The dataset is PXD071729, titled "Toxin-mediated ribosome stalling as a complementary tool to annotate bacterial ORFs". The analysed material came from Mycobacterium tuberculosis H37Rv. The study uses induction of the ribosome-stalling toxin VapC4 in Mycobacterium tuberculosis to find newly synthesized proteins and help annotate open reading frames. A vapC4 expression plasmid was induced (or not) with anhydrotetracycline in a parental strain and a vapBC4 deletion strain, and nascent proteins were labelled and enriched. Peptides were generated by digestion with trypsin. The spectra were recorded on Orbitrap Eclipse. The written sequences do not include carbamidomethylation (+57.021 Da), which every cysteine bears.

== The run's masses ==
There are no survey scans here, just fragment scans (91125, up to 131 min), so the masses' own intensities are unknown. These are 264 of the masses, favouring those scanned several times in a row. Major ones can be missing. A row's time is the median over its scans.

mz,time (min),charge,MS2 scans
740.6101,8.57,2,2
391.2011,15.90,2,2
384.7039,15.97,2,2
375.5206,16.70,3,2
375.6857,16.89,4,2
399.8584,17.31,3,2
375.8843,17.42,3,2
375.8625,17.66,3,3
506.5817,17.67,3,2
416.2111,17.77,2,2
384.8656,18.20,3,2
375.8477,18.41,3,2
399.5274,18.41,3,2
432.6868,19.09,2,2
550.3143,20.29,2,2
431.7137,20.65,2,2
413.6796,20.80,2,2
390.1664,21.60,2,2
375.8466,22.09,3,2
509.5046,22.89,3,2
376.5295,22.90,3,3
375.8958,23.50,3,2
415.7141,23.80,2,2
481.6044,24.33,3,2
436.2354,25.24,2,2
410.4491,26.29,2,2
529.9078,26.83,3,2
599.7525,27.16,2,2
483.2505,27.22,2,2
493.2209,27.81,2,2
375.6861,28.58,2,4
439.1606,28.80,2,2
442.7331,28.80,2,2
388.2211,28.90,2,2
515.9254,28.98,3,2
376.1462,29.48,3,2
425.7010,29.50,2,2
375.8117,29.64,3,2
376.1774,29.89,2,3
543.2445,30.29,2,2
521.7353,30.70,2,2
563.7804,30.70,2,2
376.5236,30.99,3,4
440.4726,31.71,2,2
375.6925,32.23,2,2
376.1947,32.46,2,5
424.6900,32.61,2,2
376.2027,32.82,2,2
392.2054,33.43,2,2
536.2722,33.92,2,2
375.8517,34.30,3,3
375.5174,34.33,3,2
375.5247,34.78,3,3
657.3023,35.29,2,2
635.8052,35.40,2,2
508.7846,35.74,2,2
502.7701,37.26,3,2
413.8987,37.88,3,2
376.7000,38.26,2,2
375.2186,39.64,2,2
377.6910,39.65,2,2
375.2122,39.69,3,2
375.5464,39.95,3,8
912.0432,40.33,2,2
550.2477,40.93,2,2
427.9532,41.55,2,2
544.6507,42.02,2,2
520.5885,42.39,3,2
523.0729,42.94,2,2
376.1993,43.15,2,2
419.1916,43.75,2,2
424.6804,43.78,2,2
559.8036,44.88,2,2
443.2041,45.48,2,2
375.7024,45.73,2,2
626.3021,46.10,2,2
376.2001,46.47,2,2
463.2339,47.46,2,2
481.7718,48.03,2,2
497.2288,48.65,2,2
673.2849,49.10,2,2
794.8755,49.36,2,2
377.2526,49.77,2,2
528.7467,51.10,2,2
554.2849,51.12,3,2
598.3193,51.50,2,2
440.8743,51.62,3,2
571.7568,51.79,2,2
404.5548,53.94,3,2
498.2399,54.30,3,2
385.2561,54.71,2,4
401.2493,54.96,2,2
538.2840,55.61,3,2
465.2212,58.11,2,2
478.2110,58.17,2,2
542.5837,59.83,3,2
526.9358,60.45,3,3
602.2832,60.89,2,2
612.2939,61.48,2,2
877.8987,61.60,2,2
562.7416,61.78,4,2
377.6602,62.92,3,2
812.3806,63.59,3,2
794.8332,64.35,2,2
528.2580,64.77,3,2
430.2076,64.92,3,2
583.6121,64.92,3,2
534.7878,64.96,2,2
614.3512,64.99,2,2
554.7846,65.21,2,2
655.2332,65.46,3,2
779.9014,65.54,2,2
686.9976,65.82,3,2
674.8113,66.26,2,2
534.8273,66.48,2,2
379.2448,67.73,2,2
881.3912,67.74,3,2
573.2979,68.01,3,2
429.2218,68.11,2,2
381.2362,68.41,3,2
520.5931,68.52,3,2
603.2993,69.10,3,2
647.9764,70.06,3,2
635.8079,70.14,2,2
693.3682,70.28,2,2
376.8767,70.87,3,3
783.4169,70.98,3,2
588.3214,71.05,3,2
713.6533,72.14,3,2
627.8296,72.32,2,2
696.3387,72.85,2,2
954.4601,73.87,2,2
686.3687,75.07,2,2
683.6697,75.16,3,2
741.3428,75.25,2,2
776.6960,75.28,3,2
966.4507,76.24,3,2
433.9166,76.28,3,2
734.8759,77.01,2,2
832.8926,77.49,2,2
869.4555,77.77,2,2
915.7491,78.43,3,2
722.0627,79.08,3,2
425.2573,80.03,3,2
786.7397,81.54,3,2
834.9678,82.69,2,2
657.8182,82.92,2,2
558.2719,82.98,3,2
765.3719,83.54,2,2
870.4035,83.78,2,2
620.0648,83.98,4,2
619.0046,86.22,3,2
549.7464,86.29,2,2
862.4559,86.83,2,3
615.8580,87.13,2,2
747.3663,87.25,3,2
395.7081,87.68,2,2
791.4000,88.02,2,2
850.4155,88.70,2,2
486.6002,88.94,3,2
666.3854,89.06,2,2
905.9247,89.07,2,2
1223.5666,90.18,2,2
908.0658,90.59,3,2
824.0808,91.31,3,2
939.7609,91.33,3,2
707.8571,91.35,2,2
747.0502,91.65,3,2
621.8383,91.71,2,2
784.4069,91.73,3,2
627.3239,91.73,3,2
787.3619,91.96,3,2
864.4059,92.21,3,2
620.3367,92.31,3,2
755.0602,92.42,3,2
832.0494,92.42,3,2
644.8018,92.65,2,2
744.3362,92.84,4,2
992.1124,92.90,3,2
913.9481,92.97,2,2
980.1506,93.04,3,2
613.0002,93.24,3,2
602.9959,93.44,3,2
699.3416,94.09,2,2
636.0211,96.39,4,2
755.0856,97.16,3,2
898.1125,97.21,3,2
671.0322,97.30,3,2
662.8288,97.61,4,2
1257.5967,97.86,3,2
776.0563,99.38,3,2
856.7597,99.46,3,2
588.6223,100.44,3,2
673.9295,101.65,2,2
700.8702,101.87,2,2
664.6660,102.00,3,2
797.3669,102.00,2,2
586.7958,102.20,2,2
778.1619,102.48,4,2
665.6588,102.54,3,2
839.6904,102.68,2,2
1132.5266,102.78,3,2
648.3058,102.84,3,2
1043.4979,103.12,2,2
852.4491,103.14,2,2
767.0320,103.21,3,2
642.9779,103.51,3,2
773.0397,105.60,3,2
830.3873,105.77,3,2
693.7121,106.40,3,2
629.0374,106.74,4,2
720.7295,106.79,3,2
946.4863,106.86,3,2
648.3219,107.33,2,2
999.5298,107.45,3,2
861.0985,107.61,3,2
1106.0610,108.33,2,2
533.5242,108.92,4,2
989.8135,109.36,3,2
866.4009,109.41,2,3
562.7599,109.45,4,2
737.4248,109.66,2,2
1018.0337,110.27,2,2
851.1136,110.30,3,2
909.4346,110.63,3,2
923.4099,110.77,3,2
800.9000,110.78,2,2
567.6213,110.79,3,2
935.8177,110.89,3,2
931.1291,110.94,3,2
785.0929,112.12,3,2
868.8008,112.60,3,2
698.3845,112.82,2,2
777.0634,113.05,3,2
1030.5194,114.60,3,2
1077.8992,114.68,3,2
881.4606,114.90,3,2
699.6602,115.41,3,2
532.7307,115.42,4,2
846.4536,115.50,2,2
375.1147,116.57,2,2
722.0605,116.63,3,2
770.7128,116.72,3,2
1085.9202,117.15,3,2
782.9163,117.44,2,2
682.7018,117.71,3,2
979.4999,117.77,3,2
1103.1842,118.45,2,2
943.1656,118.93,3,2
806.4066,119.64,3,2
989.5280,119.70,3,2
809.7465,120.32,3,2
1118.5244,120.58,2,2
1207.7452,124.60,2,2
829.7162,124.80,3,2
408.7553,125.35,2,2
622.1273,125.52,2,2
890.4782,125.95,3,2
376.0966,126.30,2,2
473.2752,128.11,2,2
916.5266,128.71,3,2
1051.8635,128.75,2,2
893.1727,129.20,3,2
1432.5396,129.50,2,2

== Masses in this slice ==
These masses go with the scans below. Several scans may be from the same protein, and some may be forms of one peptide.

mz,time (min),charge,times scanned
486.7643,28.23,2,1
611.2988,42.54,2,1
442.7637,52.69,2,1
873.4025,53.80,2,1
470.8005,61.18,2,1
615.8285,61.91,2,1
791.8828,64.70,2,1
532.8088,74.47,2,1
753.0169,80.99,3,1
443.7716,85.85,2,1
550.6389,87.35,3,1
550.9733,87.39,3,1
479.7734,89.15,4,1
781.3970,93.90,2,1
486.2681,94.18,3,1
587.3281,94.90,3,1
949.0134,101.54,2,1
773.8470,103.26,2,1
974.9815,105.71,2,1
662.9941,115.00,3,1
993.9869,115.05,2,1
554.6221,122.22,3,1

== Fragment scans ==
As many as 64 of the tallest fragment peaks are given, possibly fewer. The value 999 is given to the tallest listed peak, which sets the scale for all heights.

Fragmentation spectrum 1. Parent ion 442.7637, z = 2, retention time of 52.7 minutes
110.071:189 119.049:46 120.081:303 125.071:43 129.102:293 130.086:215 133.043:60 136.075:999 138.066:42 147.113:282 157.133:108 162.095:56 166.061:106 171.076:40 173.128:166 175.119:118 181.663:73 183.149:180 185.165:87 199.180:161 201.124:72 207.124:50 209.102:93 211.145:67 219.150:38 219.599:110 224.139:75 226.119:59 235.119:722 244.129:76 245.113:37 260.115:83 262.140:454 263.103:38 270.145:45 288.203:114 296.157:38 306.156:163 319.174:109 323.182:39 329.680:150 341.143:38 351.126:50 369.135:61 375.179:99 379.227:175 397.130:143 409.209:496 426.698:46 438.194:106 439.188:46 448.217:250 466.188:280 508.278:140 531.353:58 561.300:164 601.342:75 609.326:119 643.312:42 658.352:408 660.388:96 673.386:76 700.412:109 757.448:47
Fragment matches: 175.119 -> y1; 319.174 -> y3; 448.217 -> y4; 561.300 -> y5; 658.352 -> y6; 329.680 -> y6++; 199.180 -> a2
Sequence: LIPIEGSR 0.90

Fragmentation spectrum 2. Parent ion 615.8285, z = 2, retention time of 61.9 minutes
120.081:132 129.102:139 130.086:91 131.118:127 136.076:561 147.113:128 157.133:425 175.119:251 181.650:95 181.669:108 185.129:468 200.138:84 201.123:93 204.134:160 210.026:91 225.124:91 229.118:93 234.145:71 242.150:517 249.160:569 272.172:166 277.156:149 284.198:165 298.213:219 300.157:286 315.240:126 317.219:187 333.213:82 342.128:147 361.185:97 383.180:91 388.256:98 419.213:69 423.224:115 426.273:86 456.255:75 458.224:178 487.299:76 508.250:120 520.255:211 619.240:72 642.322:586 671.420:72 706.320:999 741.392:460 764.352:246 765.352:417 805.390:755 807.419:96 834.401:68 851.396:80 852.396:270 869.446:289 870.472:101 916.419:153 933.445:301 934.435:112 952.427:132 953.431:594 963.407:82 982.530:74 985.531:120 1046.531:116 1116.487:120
Fragment matches: 175.119 -> y1; 272.172 -> y2; 520.255 -> y4; 706.320 -> y6; 805.390 -> y7; 933.445 -> y8; 1046.531 -> y9; 185.129 -> b2; 298.213 -> b3; 426.273 -> b4; 456.255 -> y4-CH4SO; 642.322 -> y6-CH4SO; 741.392 -> y7-CH4SO; 869.446 -> y8-CH4SO; 916.419 -> y8-NH3; 458.224 -> y8-H2O++; 982.530 -> y9-CH4SO; 157.133 -> a2
Sequence: ALLQVGETM[+15.9949]PR 0.99
Probable co-eluting peptide: LYTSPEDFEK/2 at m/z 614.79, with 147.113 -> y1; 277.156 -> b2; 423.224 -> y3; 764.352 -> y6; 952.427 -> y8; 953.431 -> b8

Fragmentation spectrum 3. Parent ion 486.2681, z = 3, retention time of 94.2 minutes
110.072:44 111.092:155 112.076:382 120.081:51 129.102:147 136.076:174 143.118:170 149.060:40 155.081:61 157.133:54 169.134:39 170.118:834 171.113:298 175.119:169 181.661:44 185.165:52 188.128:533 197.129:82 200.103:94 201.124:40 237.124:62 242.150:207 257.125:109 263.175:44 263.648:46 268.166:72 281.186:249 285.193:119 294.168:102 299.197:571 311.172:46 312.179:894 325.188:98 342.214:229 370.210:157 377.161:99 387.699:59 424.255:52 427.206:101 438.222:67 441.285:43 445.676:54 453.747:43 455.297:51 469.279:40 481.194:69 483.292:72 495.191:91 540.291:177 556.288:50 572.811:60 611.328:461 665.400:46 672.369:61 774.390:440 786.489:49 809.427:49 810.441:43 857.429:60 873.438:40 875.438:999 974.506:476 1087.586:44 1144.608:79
Fragment matches: 175.119 -> y1; 312.179 -> y2; 427.206 -> y3; 540.291 -> y4; 611.328 -> y5; 774.390 -> y6; 387.699 -> y6++; 875.438 -> y7; 438.222 -> y7++; 974.506 -> y8; 1087.586 -> y9; 1144.608 -> y10; 572.811 -> y10++; 171.113 -> b2; 242.150 -> b3; 370.210 -> b5; 483.292 -> b6; 294.168 -> y2-H2O; 857.429 -> y7-H2O; 665.400 -> b8-H2O; 143.118 -> a2; 342.214 -> a5; 455.297 -> a6; 200.103 -> internal-GAA; 201.124 -> internal-VT; 257.125 -> internal-GAAG; 110.072 -> imm(H); 136.076 -> imm(Y)
Sequence: LGAAGLVTYALDHR 0.99

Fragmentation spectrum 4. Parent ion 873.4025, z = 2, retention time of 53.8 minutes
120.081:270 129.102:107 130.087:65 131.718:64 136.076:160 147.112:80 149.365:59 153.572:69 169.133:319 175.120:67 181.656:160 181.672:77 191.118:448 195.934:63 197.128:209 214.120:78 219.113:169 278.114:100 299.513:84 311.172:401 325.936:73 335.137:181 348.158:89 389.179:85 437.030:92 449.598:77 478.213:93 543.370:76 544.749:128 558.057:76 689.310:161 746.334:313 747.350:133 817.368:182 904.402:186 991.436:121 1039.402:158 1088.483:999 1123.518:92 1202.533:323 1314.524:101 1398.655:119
Fragment matches: 147.112 -> y1; 478.213 -> y4; 689.310 -> y6; 746.334 -> y7; 817.368 -> y8; 904.402 -> y9; 991.436 -> y10; 1088.483 -> y11; 544.749 -> y11++; 1202.533 -> y12; 1398.655 -> y14; 219.113 -> b2; 348.158 -> b3; 129.102 -> y1-H2O; 130.087 -> y1-NH3; 191.118 -> a2; 169.133 -> internal-PV-CO; 197.128 -> internal-PV; 214.120 -> internal-VN; 311.172 -> internal-PVN; 120.081 -> imm(F)
Sequence: AFEPVNPSSAGPNSDEK 0.99

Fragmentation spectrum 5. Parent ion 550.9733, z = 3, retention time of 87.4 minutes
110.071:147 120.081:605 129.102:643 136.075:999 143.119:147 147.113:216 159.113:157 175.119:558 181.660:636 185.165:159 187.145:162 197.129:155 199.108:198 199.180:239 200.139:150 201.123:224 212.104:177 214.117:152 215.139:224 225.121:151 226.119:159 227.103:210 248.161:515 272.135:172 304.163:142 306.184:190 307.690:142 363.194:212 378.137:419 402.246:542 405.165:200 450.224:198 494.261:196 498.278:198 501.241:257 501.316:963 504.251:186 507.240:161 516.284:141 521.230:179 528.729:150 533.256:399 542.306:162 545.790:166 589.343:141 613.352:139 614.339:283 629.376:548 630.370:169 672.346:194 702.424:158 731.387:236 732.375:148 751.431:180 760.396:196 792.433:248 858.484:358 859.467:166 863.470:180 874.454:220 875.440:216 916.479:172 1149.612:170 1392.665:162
Fragment matches: 175.119 -> y1; 402.246 -> y3; 501.316 -> y4; 629.376 -> y5; 792.433 -> y6; 863.470 -> y7; 200.139 -> b2; 858.484 -> b8; 1149.612 -> b10; 272.135 -> y2-NH3; 214.117 -> b4-NH3++; 120.081 -> imm(F); 136.075 -> imm(Y)
Sequence: AKFPELTAYQVINR via the M+1 peak 0.99

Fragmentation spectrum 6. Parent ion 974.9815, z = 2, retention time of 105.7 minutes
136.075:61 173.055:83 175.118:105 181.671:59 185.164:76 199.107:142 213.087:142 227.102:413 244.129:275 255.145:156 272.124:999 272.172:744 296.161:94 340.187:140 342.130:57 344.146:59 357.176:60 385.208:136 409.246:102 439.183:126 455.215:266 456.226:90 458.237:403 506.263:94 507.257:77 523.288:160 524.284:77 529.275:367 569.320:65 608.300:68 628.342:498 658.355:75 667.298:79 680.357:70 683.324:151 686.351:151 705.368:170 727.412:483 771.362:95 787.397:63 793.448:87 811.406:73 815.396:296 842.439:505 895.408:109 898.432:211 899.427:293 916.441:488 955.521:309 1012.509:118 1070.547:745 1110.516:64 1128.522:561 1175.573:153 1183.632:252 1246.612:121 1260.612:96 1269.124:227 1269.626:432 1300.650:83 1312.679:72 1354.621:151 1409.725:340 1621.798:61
Fragment matches: 175.118 -> y1; 272.172 -> y2; 628.342 -> b7; 1260.612 -> b13; 255.145 -> y2-NH3; 523.288 -> b6-H2O; 136.075 -> imm(Y)
Sequence: ALVDAASGYAGRQSQ[+0.9840]AEPR via the M+1 peak 0.25 / ALVDAASGYAGRQ[+0.9840]SQAEPR via the M+1 peak 0.15 / IAPATSSRSATCGAASWPR via the M+2 peak 0.15 / ALVDAASGYAGRQSQAEPR via the M+2 peak 0.10

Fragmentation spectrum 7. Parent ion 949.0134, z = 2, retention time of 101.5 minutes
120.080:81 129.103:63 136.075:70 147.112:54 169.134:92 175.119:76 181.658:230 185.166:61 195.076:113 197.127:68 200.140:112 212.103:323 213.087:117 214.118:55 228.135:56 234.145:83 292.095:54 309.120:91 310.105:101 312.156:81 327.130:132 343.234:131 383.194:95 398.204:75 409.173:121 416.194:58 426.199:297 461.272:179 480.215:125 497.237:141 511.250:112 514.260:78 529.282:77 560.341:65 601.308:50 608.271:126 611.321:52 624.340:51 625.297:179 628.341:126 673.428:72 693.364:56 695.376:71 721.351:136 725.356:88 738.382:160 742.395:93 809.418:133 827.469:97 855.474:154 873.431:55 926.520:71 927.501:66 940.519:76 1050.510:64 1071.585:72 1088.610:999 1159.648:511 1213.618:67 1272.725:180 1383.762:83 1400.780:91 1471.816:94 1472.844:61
Fragment matches: 147.112 -> y1; 234.145 -> y2; 461.272 -> y4; 560.341 -> y5; 673.428 -> y6; 1088.610 -> y10; 1159.648 -> y11; 1272.725 -> y12; 1400.780 -> y13; 1471.816 -> y14; 212.103 -> b2; 327.130 -> b3; 426.199 -> b4; 497.237 -> b5; 625.297 -> b6; 738.382 -> b7; 809.418 -> b8; 129.103 -> y1-H2O; 1071.585 -> y10-NH3; 1383.762 -> y13-NH3; 195.076 -> b2-NH3; 309.120 -> b3-H2O; 310.105 -> b3-NH3; 409.173 -> b4-NH3; 480.215 -> b5-NH3; 608.271 -> b6-NH3; 721.351 -> b7-NH3; 398.204 -> a4; 200.140 -> internal-NL-CO; 213.087 -> internal-PD; 214.118 -> internal-VN; 228.135 -> internal-NL; 312.156 -> internal-PDV; 383.194 -> internal-PDVA; 416.194 -> internal-PGFN; 511.250 -> internal-PDVAQ; 624.340 -> internal-PDVAQL; 120.080 -> imm(F)
Sequence: NPDVAQLAPGFNLVNISK 0.99

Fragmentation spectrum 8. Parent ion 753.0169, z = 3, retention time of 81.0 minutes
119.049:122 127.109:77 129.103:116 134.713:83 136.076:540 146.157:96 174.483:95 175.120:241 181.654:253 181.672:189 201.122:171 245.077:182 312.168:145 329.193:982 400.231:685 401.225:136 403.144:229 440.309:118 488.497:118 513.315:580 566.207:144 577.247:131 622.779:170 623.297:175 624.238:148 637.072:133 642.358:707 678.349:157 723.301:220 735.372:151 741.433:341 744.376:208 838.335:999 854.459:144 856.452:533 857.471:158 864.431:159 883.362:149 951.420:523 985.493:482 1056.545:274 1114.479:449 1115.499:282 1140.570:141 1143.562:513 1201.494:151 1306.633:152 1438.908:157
Fragment matches: 175.120 -> y1; 329.193 -> y3; 400.231 -> y4; 513.315 -> y5; 642.358 -> y6; 741.433 -> y7; 856.452 -> y8; 985.493 -> y9; 1056.545 -> y10; 1143.562 -> y11; 1306.633 -> y12; 624.238 -> b7; 723.301 -> b8; 838.335 -> b9; 951.420 -> b10; 1114.479 -> b11; 312.168 -> y3-NH3; 245.077 -> internal-ED; 403.144 -> internal-SAED; 136.076 -> imm(Y)
Sequence: AHDGDAGVDLYSAEDVELAPGR 0.99

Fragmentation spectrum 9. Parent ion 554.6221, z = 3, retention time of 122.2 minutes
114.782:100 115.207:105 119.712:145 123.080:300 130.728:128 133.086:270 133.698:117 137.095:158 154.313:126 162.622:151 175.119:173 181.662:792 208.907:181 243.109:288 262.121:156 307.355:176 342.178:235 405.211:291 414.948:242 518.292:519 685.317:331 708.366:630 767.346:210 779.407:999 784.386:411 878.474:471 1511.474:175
Fragment matches: 175.119 -> y1; 405.211 -> y3; 518.292 -> y4; 708.366 -> y5; 779.407 -> y6; 878.474 -> y7; 243.109 -> b2; 342.178 -> b3; 685.317 -> b6; 784.386 -> b7; 262.121 -> internal-AW[+3.9949]
Sequence: NQVLDDVVAW[+3.9949]LTER 0.90

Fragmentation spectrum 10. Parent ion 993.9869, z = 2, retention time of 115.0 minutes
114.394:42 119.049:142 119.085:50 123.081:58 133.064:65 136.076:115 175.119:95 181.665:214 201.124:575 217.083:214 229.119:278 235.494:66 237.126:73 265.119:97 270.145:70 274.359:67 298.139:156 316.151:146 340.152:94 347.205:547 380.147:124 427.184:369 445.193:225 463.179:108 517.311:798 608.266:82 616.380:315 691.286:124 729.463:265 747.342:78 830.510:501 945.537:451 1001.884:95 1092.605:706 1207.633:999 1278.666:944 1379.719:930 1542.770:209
Fragment matches: 175.119 -> y1; 347.205 -> y3; 517.311 -> y5; 616.380 -> y6; 729.463 -> y7; 830.510 -> y8; 945.537 -> y9; 1092.605 -> y10; 1207.633 -> y11; 1278.666 -> y12; 1379.719 -> y13; 1542.770 -> y14; 229.119 -> b2; 316.151 -> b3; 445.193 -> b4; 298.139 -> b3-H2O; 427.184 -> b4-H2O; 201.124 -> a2; 217.083 -> internal-SE; 265.119 -> internal-YT; 380.147 -> internal-SEY; 136.076 -> imm(Y)
Sequence: DISEYTADFDTLVGIATR 0.99

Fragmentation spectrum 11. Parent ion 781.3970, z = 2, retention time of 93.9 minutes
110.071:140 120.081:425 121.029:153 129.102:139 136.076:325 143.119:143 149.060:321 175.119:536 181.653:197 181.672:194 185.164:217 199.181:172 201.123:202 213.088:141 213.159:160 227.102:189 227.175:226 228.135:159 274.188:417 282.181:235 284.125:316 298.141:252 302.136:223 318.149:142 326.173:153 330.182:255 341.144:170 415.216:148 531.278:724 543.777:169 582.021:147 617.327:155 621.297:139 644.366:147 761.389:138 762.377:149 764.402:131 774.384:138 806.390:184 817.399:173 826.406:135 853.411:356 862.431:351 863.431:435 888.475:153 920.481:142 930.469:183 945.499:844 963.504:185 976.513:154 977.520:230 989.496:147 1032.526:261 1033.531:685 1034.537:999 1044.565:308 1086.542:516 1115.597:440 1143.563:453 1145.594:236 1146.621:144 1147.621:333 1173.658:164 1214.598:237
Fragment matches: 175.119 -> y1; 617.327 -> y5; 989.496 -> y9; 1086.542 -> y10; 543.777 -> y10++; 1143.563 -> y11; 1214.598 -> y12; 201.123 -> b2; 330.182 -> b3-H2O; 120.081 -> imm(F)
Sequence: ISFAGPSGDIEEALR 0.98
Probable co-eluting peptide: VDSLLGITSADVDVR/2 at m/z 780.42, with 274.188 -> y2; 302.136 -> b3; 415.216 -> b4; 862.431 -> y8; 1032.526 -> y10

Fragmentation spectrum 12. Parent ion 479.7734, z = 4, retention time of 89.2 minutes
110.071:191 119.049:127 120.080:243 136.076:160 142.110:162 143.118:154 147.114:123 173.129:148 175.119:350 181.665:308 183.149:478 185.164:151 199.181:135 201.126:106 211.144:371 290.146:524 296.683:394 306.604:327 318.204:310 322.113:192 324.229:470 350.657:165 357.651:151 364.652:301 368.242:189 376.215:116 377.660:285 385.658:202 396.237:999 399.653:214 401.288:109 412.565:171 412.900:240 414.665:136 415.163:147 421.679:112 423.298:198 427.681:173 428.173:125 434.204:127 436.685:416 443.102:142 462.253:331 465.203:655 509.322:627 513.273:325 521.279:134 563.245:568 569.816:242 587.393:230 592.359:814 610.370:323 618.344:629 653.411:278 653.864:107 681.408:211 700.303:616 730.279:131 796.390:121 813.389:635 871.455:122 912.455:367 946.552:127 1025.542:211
Fragment matches: 175.119 -> y1; 290.146 -> y2; 563.245 -> y5; 700.303 -> y6; 350.657 -> y6++; 813.389 -> y7; 912.455 -> y8; 1025.542 -> y9; 513.273 -> y9++; 569.816 -> y10++; 618.344 -> y11++; 412.565 -> y11+++; 653.864 -> y12++; 396.237 -> b4; 509.322 -> b5; 610.370 -> b6; 681.408 -> b7; 592.359 -> b6-H2O; 296.683 -> b6-H2O++; 368.242 -> a4; 653.411 -> a7; 183.149 -> internal-PL-CO; 211.144 -> internal-PL; 324.229 -> internal-PLL; 423.298 -> internal-PLLV; 110.071 -> imm(H); 412.900 -> y11+++ isotope
Sequence: RAPALTAPLLVLHGTDDR 0.99

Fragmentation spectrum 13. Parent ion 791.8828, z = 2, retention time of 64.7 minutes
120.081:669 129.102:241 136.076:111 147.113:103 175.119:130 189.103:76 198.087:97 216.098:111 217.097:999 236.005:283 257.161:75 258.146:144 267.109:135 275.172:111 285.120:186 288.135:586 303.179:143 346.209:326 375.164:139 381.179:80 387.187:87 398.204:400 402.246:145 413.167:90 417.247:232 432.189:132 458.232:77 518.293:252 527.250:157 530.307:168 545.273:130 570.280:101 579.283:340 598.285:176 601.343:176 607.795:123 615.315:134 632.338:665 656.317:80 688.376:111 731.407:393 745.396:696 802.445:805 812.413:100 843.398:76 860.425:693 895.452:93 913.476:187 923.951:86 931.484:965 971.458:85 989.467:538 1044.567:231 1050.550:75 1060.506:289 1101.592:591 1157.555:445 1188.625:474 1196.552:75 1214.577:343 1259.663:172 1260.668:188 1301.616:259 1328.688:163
Fragment matches: no assignments
Sequence: no reliable match

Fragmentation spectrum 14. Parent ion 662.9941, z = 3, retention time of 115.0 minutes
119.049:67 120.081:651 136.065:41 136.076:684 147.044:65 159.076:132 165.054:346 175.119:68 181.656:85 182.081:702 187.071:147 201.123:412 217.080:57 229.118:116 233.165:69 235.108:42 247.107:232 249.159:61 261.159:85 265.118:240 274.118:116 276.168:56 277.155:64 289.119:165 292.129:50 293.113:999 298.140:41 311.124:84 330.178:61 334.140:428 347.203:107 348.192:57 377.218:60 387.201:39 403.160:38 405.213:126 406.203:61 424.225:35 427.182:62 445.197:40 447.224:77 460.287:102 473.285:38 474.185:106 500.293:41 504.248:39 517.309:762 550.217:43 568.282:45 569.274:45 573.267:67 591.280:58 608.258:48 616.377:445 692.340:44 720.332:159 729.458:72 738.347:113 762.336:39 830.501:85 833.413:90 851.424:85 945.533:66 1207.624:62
Same neutral mass as scan 10, at another charge and at about the same time. The peaks in common include scan 10's y1, y3, y5, y6, y7, y8, y9 and y11.
Fragment matches: 175.119 -> y1; 276.168 -> y2; 347.203 -> y3; 460.287 -> y4; 517.309 -> y5; 616.377 -> y6; 729.458 -> y7; 830.501 -> y8; 945.533 -> y9; 1207.624 -> y11; 229.118 -> b2; 445.197 -> b4; 608.258 -> b5; 330.178 -> y3-NH3; 298.140 -> b3-H2O; 427.182 -> b4-H2O; 762.336 -> b7-H2O; 201.123 -> a2; 159.076 -> internal-AD-CO; 187.071 -> internal-AD; 217.080 -> internal-SE; 247.107 -> internal-YT-H2O; 265.118 -> internal-YT; 293.113 -> internal-EY; 334.140 -> internal-ADF; 120.081 -> imm(F); 136.076 -> imm(Y)
Sequence: DISEYTADFDTLVGIATR 0.99

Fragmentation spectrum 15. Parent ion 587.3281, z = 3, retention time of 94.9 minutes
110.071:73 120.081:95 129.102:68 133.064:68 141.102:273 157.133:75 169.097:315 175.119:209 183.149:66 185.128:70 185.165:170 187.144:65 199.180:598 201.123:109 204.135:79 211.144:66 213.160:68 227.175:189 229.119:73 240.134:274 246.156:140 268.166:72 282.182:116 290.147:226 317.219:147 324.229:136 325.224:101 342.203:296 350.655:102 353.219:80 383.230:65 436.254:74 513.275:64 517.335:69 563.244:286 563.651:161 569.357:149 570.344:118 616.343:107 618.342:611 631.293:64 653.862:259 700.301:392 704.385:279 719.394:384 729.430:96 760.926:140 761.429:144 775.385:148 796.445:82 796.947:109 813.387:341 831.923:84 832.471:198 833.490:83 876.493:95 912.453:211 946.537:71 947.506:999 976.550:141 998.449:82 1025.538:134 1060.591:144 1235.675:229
Compared with scan 12, this peptide measures about 156.10 Da lighter. Shared peaks include that scan's y6, y6++, y7, y8, y9, y9++, y11++ and y12++. Moved by the same mass: scan 12's b4 to 240.134 (b3 here), b5 to 353.219 (b4 here).
Fragment matches: 175.119 -> y1; 290.147 -> y2; 563.244 -> y5; 700.301 -> y6; 350.655 -> y6++; 813.387 -> y7; 912.453 -> y8; 1025.538 -> y9; 513.275 -> y9++; 1235.675 -> y11; 618.342 -> y11++; 653.862 -> y12++; 704.385 -> y13++; 760.926 -> y14++; 796.445 -> y15++; 563.651 -> y16+++; 169.097 -> b2; 240.134 -> b3; 353.219 -> b4; 436.254 -> b5-H2O; 141.102 -> a2; 325.224 -> a4; 157.133 -> internal-AL-CO; 183.149 -> internal-PL-CO; 185.128 -> internal-AL; 185.165 -> internal-LV-CO; 211.144 -> internal-PL; 213.160 -> internal-LV; 282.182 -> internal-PAL; 324.229 -> internal-PLL; 383.230 -> internal-PALT; 110.071 -> imm(H); 761.429 -> y14++ isotope; 796.947 -> y15++ isotope
Sequence: APALTAPLLVLHGTDDR 0.99
Probable co-eluting peptide: LLDISDSILGK/2 at m/z 587.34, with 204.135 -> y2; 227.175 -> b2; 317.219 -> y3; 342.203 -> b3; 517.335 -> y5; 719.394 -> y7; 947.506 -> y9; 1060.591 -> y10

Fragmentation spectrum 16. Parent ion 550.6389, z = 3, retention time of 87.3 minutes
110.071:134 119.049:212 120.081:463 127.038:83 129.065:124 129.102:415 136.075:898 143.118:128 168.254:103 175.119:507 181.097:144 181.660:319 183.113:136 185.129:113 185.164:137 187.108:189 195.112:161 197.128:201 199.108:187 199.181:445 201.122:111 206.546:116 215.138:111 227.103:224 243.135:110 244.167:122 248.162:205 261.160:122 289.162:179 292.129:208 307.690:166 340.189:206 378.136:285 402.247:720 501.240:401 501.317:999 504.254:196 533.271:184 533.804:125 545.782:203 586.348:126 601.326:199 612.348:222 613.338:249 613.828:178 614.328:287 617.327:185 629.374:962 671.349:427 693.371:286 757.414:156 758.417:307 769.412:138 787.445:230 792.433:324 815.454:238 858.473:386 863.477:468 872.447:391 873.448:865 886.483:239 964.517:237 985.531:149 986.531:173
Fragment matches: 175.119 -> y1; 289.162 -> y2; 402.247 -> y3; 501.317 -> y4; 629.374 -> y5; 792.433 -> y6; 863.477 -> y7; 964.517 -> y8; 787.445 -> b7; 858.473 -> b8; 612.348 -> y5-NH3; 183.113 -> b2-NH3; 769.412 -> b7-H2O; 340.189 -> internal-PEL; 120.081 -> imm(F); 136.075 -> imm(Y)
Sequence: AKFPELTAYQVINR 0.99

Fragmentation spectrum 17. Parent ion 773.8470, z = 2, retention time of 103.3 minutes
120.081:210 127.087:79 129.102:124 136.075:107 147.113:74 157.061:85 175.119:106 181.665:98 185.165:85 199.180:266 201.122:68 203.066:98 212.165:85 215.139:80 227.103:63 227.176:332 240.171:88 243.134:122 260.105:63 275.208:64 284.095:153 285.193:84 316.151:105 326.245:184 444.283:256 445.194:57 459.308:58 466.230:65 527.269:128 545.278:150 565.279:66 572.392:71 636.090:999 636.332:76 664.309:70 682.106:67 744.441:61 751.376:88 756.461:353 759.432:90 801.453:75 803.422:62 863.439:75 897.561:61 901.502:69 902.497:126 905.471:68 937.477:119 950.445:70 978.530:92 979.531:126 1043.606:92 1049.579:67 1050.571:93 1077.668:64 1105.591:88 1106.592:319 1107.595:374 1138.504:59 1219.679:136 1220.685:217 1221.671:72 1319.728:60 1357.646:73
Fragment matches: no assignments
Sequence: no reliable match

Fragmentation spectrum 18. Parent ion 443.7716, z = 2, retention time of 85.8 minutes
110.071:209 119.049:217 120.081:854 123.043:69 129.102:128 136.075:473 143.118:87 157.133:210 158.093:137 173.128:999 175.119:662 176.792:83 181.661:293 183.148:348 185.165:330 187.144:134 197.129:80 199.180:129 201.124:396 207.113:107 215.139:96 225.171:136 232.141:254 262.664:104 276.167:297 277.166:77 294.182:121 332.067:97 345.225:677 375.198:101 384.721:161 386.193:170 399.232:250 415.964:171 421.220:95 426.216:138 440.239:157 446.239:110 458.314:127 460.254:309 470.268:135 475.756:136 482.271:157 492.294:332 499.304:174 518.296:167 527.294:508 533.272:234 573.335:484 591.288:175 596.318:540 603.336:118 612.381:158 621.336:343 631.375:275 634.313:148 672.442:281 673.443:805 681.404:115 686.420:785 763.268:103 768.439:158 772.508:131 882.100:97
Fragment matches: 175.119 -> y1; 345.225 -> y3; 460.254 -> y4; 573.335 -> y5; 686.420 -> y6; 201.124 -> b2; 158.093 -> y1-NH3; 173.128 -> a2
Sequence: SLLLDGLR 0.99
Probable co-eluting peptide: RIEAGLYAEHLLETR/4 at m/z 443.49, with 276.167 -> y2; 399.232 -> b3; 518.296 -> y4; 527.294 -> b5; 631.375 -> y5; 768.439 -> y6

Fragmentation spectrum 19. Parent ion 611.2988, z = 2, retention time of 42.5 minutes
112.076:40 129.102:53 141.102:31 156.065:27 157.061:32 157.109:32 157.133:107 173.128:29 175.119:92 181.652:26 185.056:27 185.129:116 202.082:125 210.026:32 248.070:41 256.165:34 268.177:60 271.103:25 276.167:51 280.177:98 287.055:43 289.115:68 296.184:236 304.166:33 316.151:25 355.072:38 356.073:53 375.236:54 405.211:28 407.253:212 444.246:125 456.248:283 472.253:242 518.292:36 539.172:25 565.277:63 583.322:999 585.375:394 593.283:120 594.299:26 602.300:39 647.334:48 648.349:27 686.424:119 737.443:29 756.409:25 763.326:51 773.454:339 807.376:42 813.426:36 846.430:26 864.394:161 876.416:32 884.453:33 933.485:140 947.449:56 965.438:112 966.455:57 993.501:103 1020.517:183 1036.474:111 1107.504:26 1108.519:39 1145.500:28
Fragment matches: 175.119 -> y1; 375.236 -> y3; 585.375 -> y5; 686.424 -> y6; 773.454 -> y7; 933.485 -> y8; 1020.517 -> y9; 202.082 -> b2; 289.115 -> b3; 157.109 -> y1-H2O; 185.056 -> b2-NH3; 271.103 -> b3-H2O; 602.300 -> parent-H2O++
Sequence: SNSCSTPITVR 0.99

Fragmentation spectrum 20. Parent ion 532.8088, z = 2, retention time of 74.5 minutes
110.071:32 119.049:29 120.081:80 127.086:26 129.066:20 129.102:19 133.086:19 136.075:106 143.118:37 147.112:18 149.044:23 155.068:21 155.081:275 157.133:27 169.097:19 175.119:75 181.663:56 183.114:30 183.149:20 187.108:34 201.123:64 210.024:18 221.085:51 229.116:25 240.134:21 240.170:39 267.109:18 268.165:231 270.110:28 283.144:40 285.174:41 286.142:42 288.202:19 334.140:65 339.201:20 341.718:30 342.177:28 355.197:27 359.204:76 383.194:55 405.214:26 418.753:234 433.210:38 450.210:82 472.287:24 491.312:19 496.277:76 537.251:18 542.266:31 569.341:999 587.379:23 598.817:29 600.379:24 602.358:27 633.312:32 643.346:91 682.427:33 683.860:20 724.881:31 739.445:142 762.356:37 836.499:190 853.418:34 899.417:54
Fragment matches: 175.119 -> y1; 359.204 -> y3; 472.287 -> y4; 569.341 -> y5; 285.174 -> y5++; 682.427 -> y6; 341.718 -> y6++; 739.445 -> y7; 836.499 -> y8; 418.753 -> y8++; 229.116 -> b2; 383.194 -> b4; 496.277 -> b5; 342.177 -> y3-NH3; 201.123 -> a2; 355.197 -> a4; 127.086 -> internal-PG-CO; 155.081 -> internal-PG; 268.165 -> internal-PGL; 270.110 -> internal-DPG
Sequence: LDPGLPLPSR 0.99

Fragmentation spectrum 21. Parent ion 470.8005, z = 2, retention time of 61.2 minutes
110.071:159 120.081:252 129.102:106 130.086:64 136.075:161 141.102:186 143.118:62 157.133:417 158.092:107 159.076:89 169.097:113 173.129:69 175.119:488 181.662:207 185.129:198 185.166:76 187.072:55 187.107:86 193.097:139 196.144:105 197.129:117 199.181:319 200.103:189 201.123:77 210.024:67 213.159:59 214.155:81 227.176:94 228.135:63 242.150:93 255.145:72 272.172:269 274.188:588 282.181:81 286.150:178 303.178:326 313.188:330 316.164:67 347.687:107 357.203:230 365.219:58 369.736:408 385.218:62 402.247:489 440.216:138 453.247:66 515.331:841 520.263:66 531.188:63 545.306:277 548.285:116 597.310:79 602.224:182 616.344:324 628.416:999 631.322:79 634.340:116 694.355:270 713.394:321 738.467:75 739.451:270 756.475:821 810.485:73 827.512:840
Fragment matches: 175.119 -> y1; 303.178 -> y2; 402.247 -> y3; 515.331 -> y4; 628.416 -> y5; 756.475 -> y6; 827.512 -> y7; 185.129 -> b2; 313.188 -> b3; 158.092 -> y1-NH3; 286.150 -> y2-NH3; 385.218 -> y3-NH3; 739.451 -> y6-NH3; 810.485 -> y7-NH3; 157.133 -> a2; 185.166 -> internal-LV-CO; 199.181 -> internal-LL-CO; 200.103 -> internal-AQ; 213.159 -> internal-LV; 214.155 -> internal-QL-CO; 227.176 -> internal-LL; 228.135 -> internal-VQ; 242.150 -> internal-QL
Sequence: IAQLLVQR 0.99

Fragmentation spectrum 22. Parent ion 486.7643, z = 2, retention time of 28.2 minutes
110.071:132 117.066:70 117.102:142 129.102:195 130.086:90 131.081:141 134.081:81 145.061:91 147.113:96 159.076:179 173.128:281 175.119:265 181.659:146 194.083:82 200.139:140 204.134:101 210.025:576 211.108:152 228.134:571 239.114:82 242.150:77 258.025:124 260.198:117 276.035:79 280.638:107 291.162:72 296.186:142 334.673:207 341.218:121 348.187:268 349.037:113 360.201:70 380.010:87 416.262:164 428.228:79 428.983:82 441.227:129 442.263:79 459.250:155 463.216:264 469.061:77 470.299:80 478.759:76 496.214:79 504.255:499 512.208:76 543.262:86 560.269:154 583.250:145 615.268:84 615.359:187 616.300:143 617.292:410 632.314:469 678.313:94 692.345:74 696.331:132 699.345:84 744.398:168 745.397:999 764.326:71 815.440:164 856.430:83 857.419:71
Fragment matches: 175.119 -> y1; 360.201 -> y4; 504.255 -> y6; 632.314 -> y7; 745.397 -> y8; 228.134 -> b2; 341.218 -> b3; 856.430 -> y9-NH3; 428.228 -> y9-H2O++; 211.108 -> b2-NH3; 200.139 -> a2
Sequence: VQLQGSAGGR 0.99

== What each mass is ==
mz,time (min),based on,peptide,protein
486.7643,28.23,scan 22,VQLQGSAGGR,Rv2001
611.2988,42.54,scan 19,SNSCSTPITVR,mycP2
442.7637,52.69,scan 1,LIPIEGSR,Rv0183
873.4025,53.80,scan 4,AFEPVNPSSAGPNSDEK,mycP2
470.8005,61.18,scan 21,IAQLLVQR,dut
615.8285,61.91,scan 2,ALLQVGETM[+15.9949]PR,Rv0183
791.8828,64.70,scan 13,unknown,-
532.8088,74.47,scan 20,LDPGLPLPSR,dut
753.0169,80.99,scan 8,AHDGDAGVDLYSAEDVELAPGR,dut
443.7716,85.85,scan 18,SLLLDGLR,aspB
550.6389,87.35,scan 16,AKFPELTAYQVINR,mycP2
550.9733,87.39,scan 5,AKFPELTAYQVINR via the M+1 peak,mycP2
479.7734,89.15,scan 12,RAPALTAPLLVLHGTDDR,Rv0183
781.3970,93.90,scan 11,ISFAGPSGDIEEALR,aspB
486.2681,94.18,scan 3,LGAAGLVTYALDHR,Rv0183
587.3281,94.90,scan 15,APALTAPLLVLHGTDDR,Rv0183
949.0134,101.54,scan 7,NPDVAQLAPGFNLVNISK,mycP2
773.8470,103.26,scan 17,unknown,-
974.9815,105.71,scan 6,ALVDAASGYAGRQSQ[+0.9840]AEPR via the M+1 peak (only a guess),"Rv2859c, if the peptide is right"
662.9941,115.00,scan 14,DISEYTADFDTLVGIATR,Rv0183
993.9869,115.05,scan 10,DISEYTADFDTLVGIATR,Rv0183
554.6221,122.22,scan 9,NQVLDDVVAW[+3.9949]LTER,Rv0183

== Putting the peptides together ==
- Scans 1, 2, 3, 9, 10, 12, 14 and 15: 7 peptides of Monoacylglycerol lipase (Rv0183, O07427). These scans cover residues 53-66, 80-97, 199-235 and 265-278 of its 279 residues.
- Scans 4, 5, 7, 16 and 19: 4 peptides of Mycosin-2 (mycP2, O05458). These scans cover residues 59-87, 255-271 and 450-463 of its 550 residues.
- Scans 8, 20 and 21: 3 peptides of Deoxyuridine 5'-triphosphate nucleotidohydrolase (dut, P9WNS5). These scans cover residues 10-41 and 111-118 of its 154 residues.
- Scans 11 and 18: 2 peptides of Valine--pyruvate aminotransferase (aspB, P96847). These scans cover residues 299-306 and 365-379 of its 388 residues.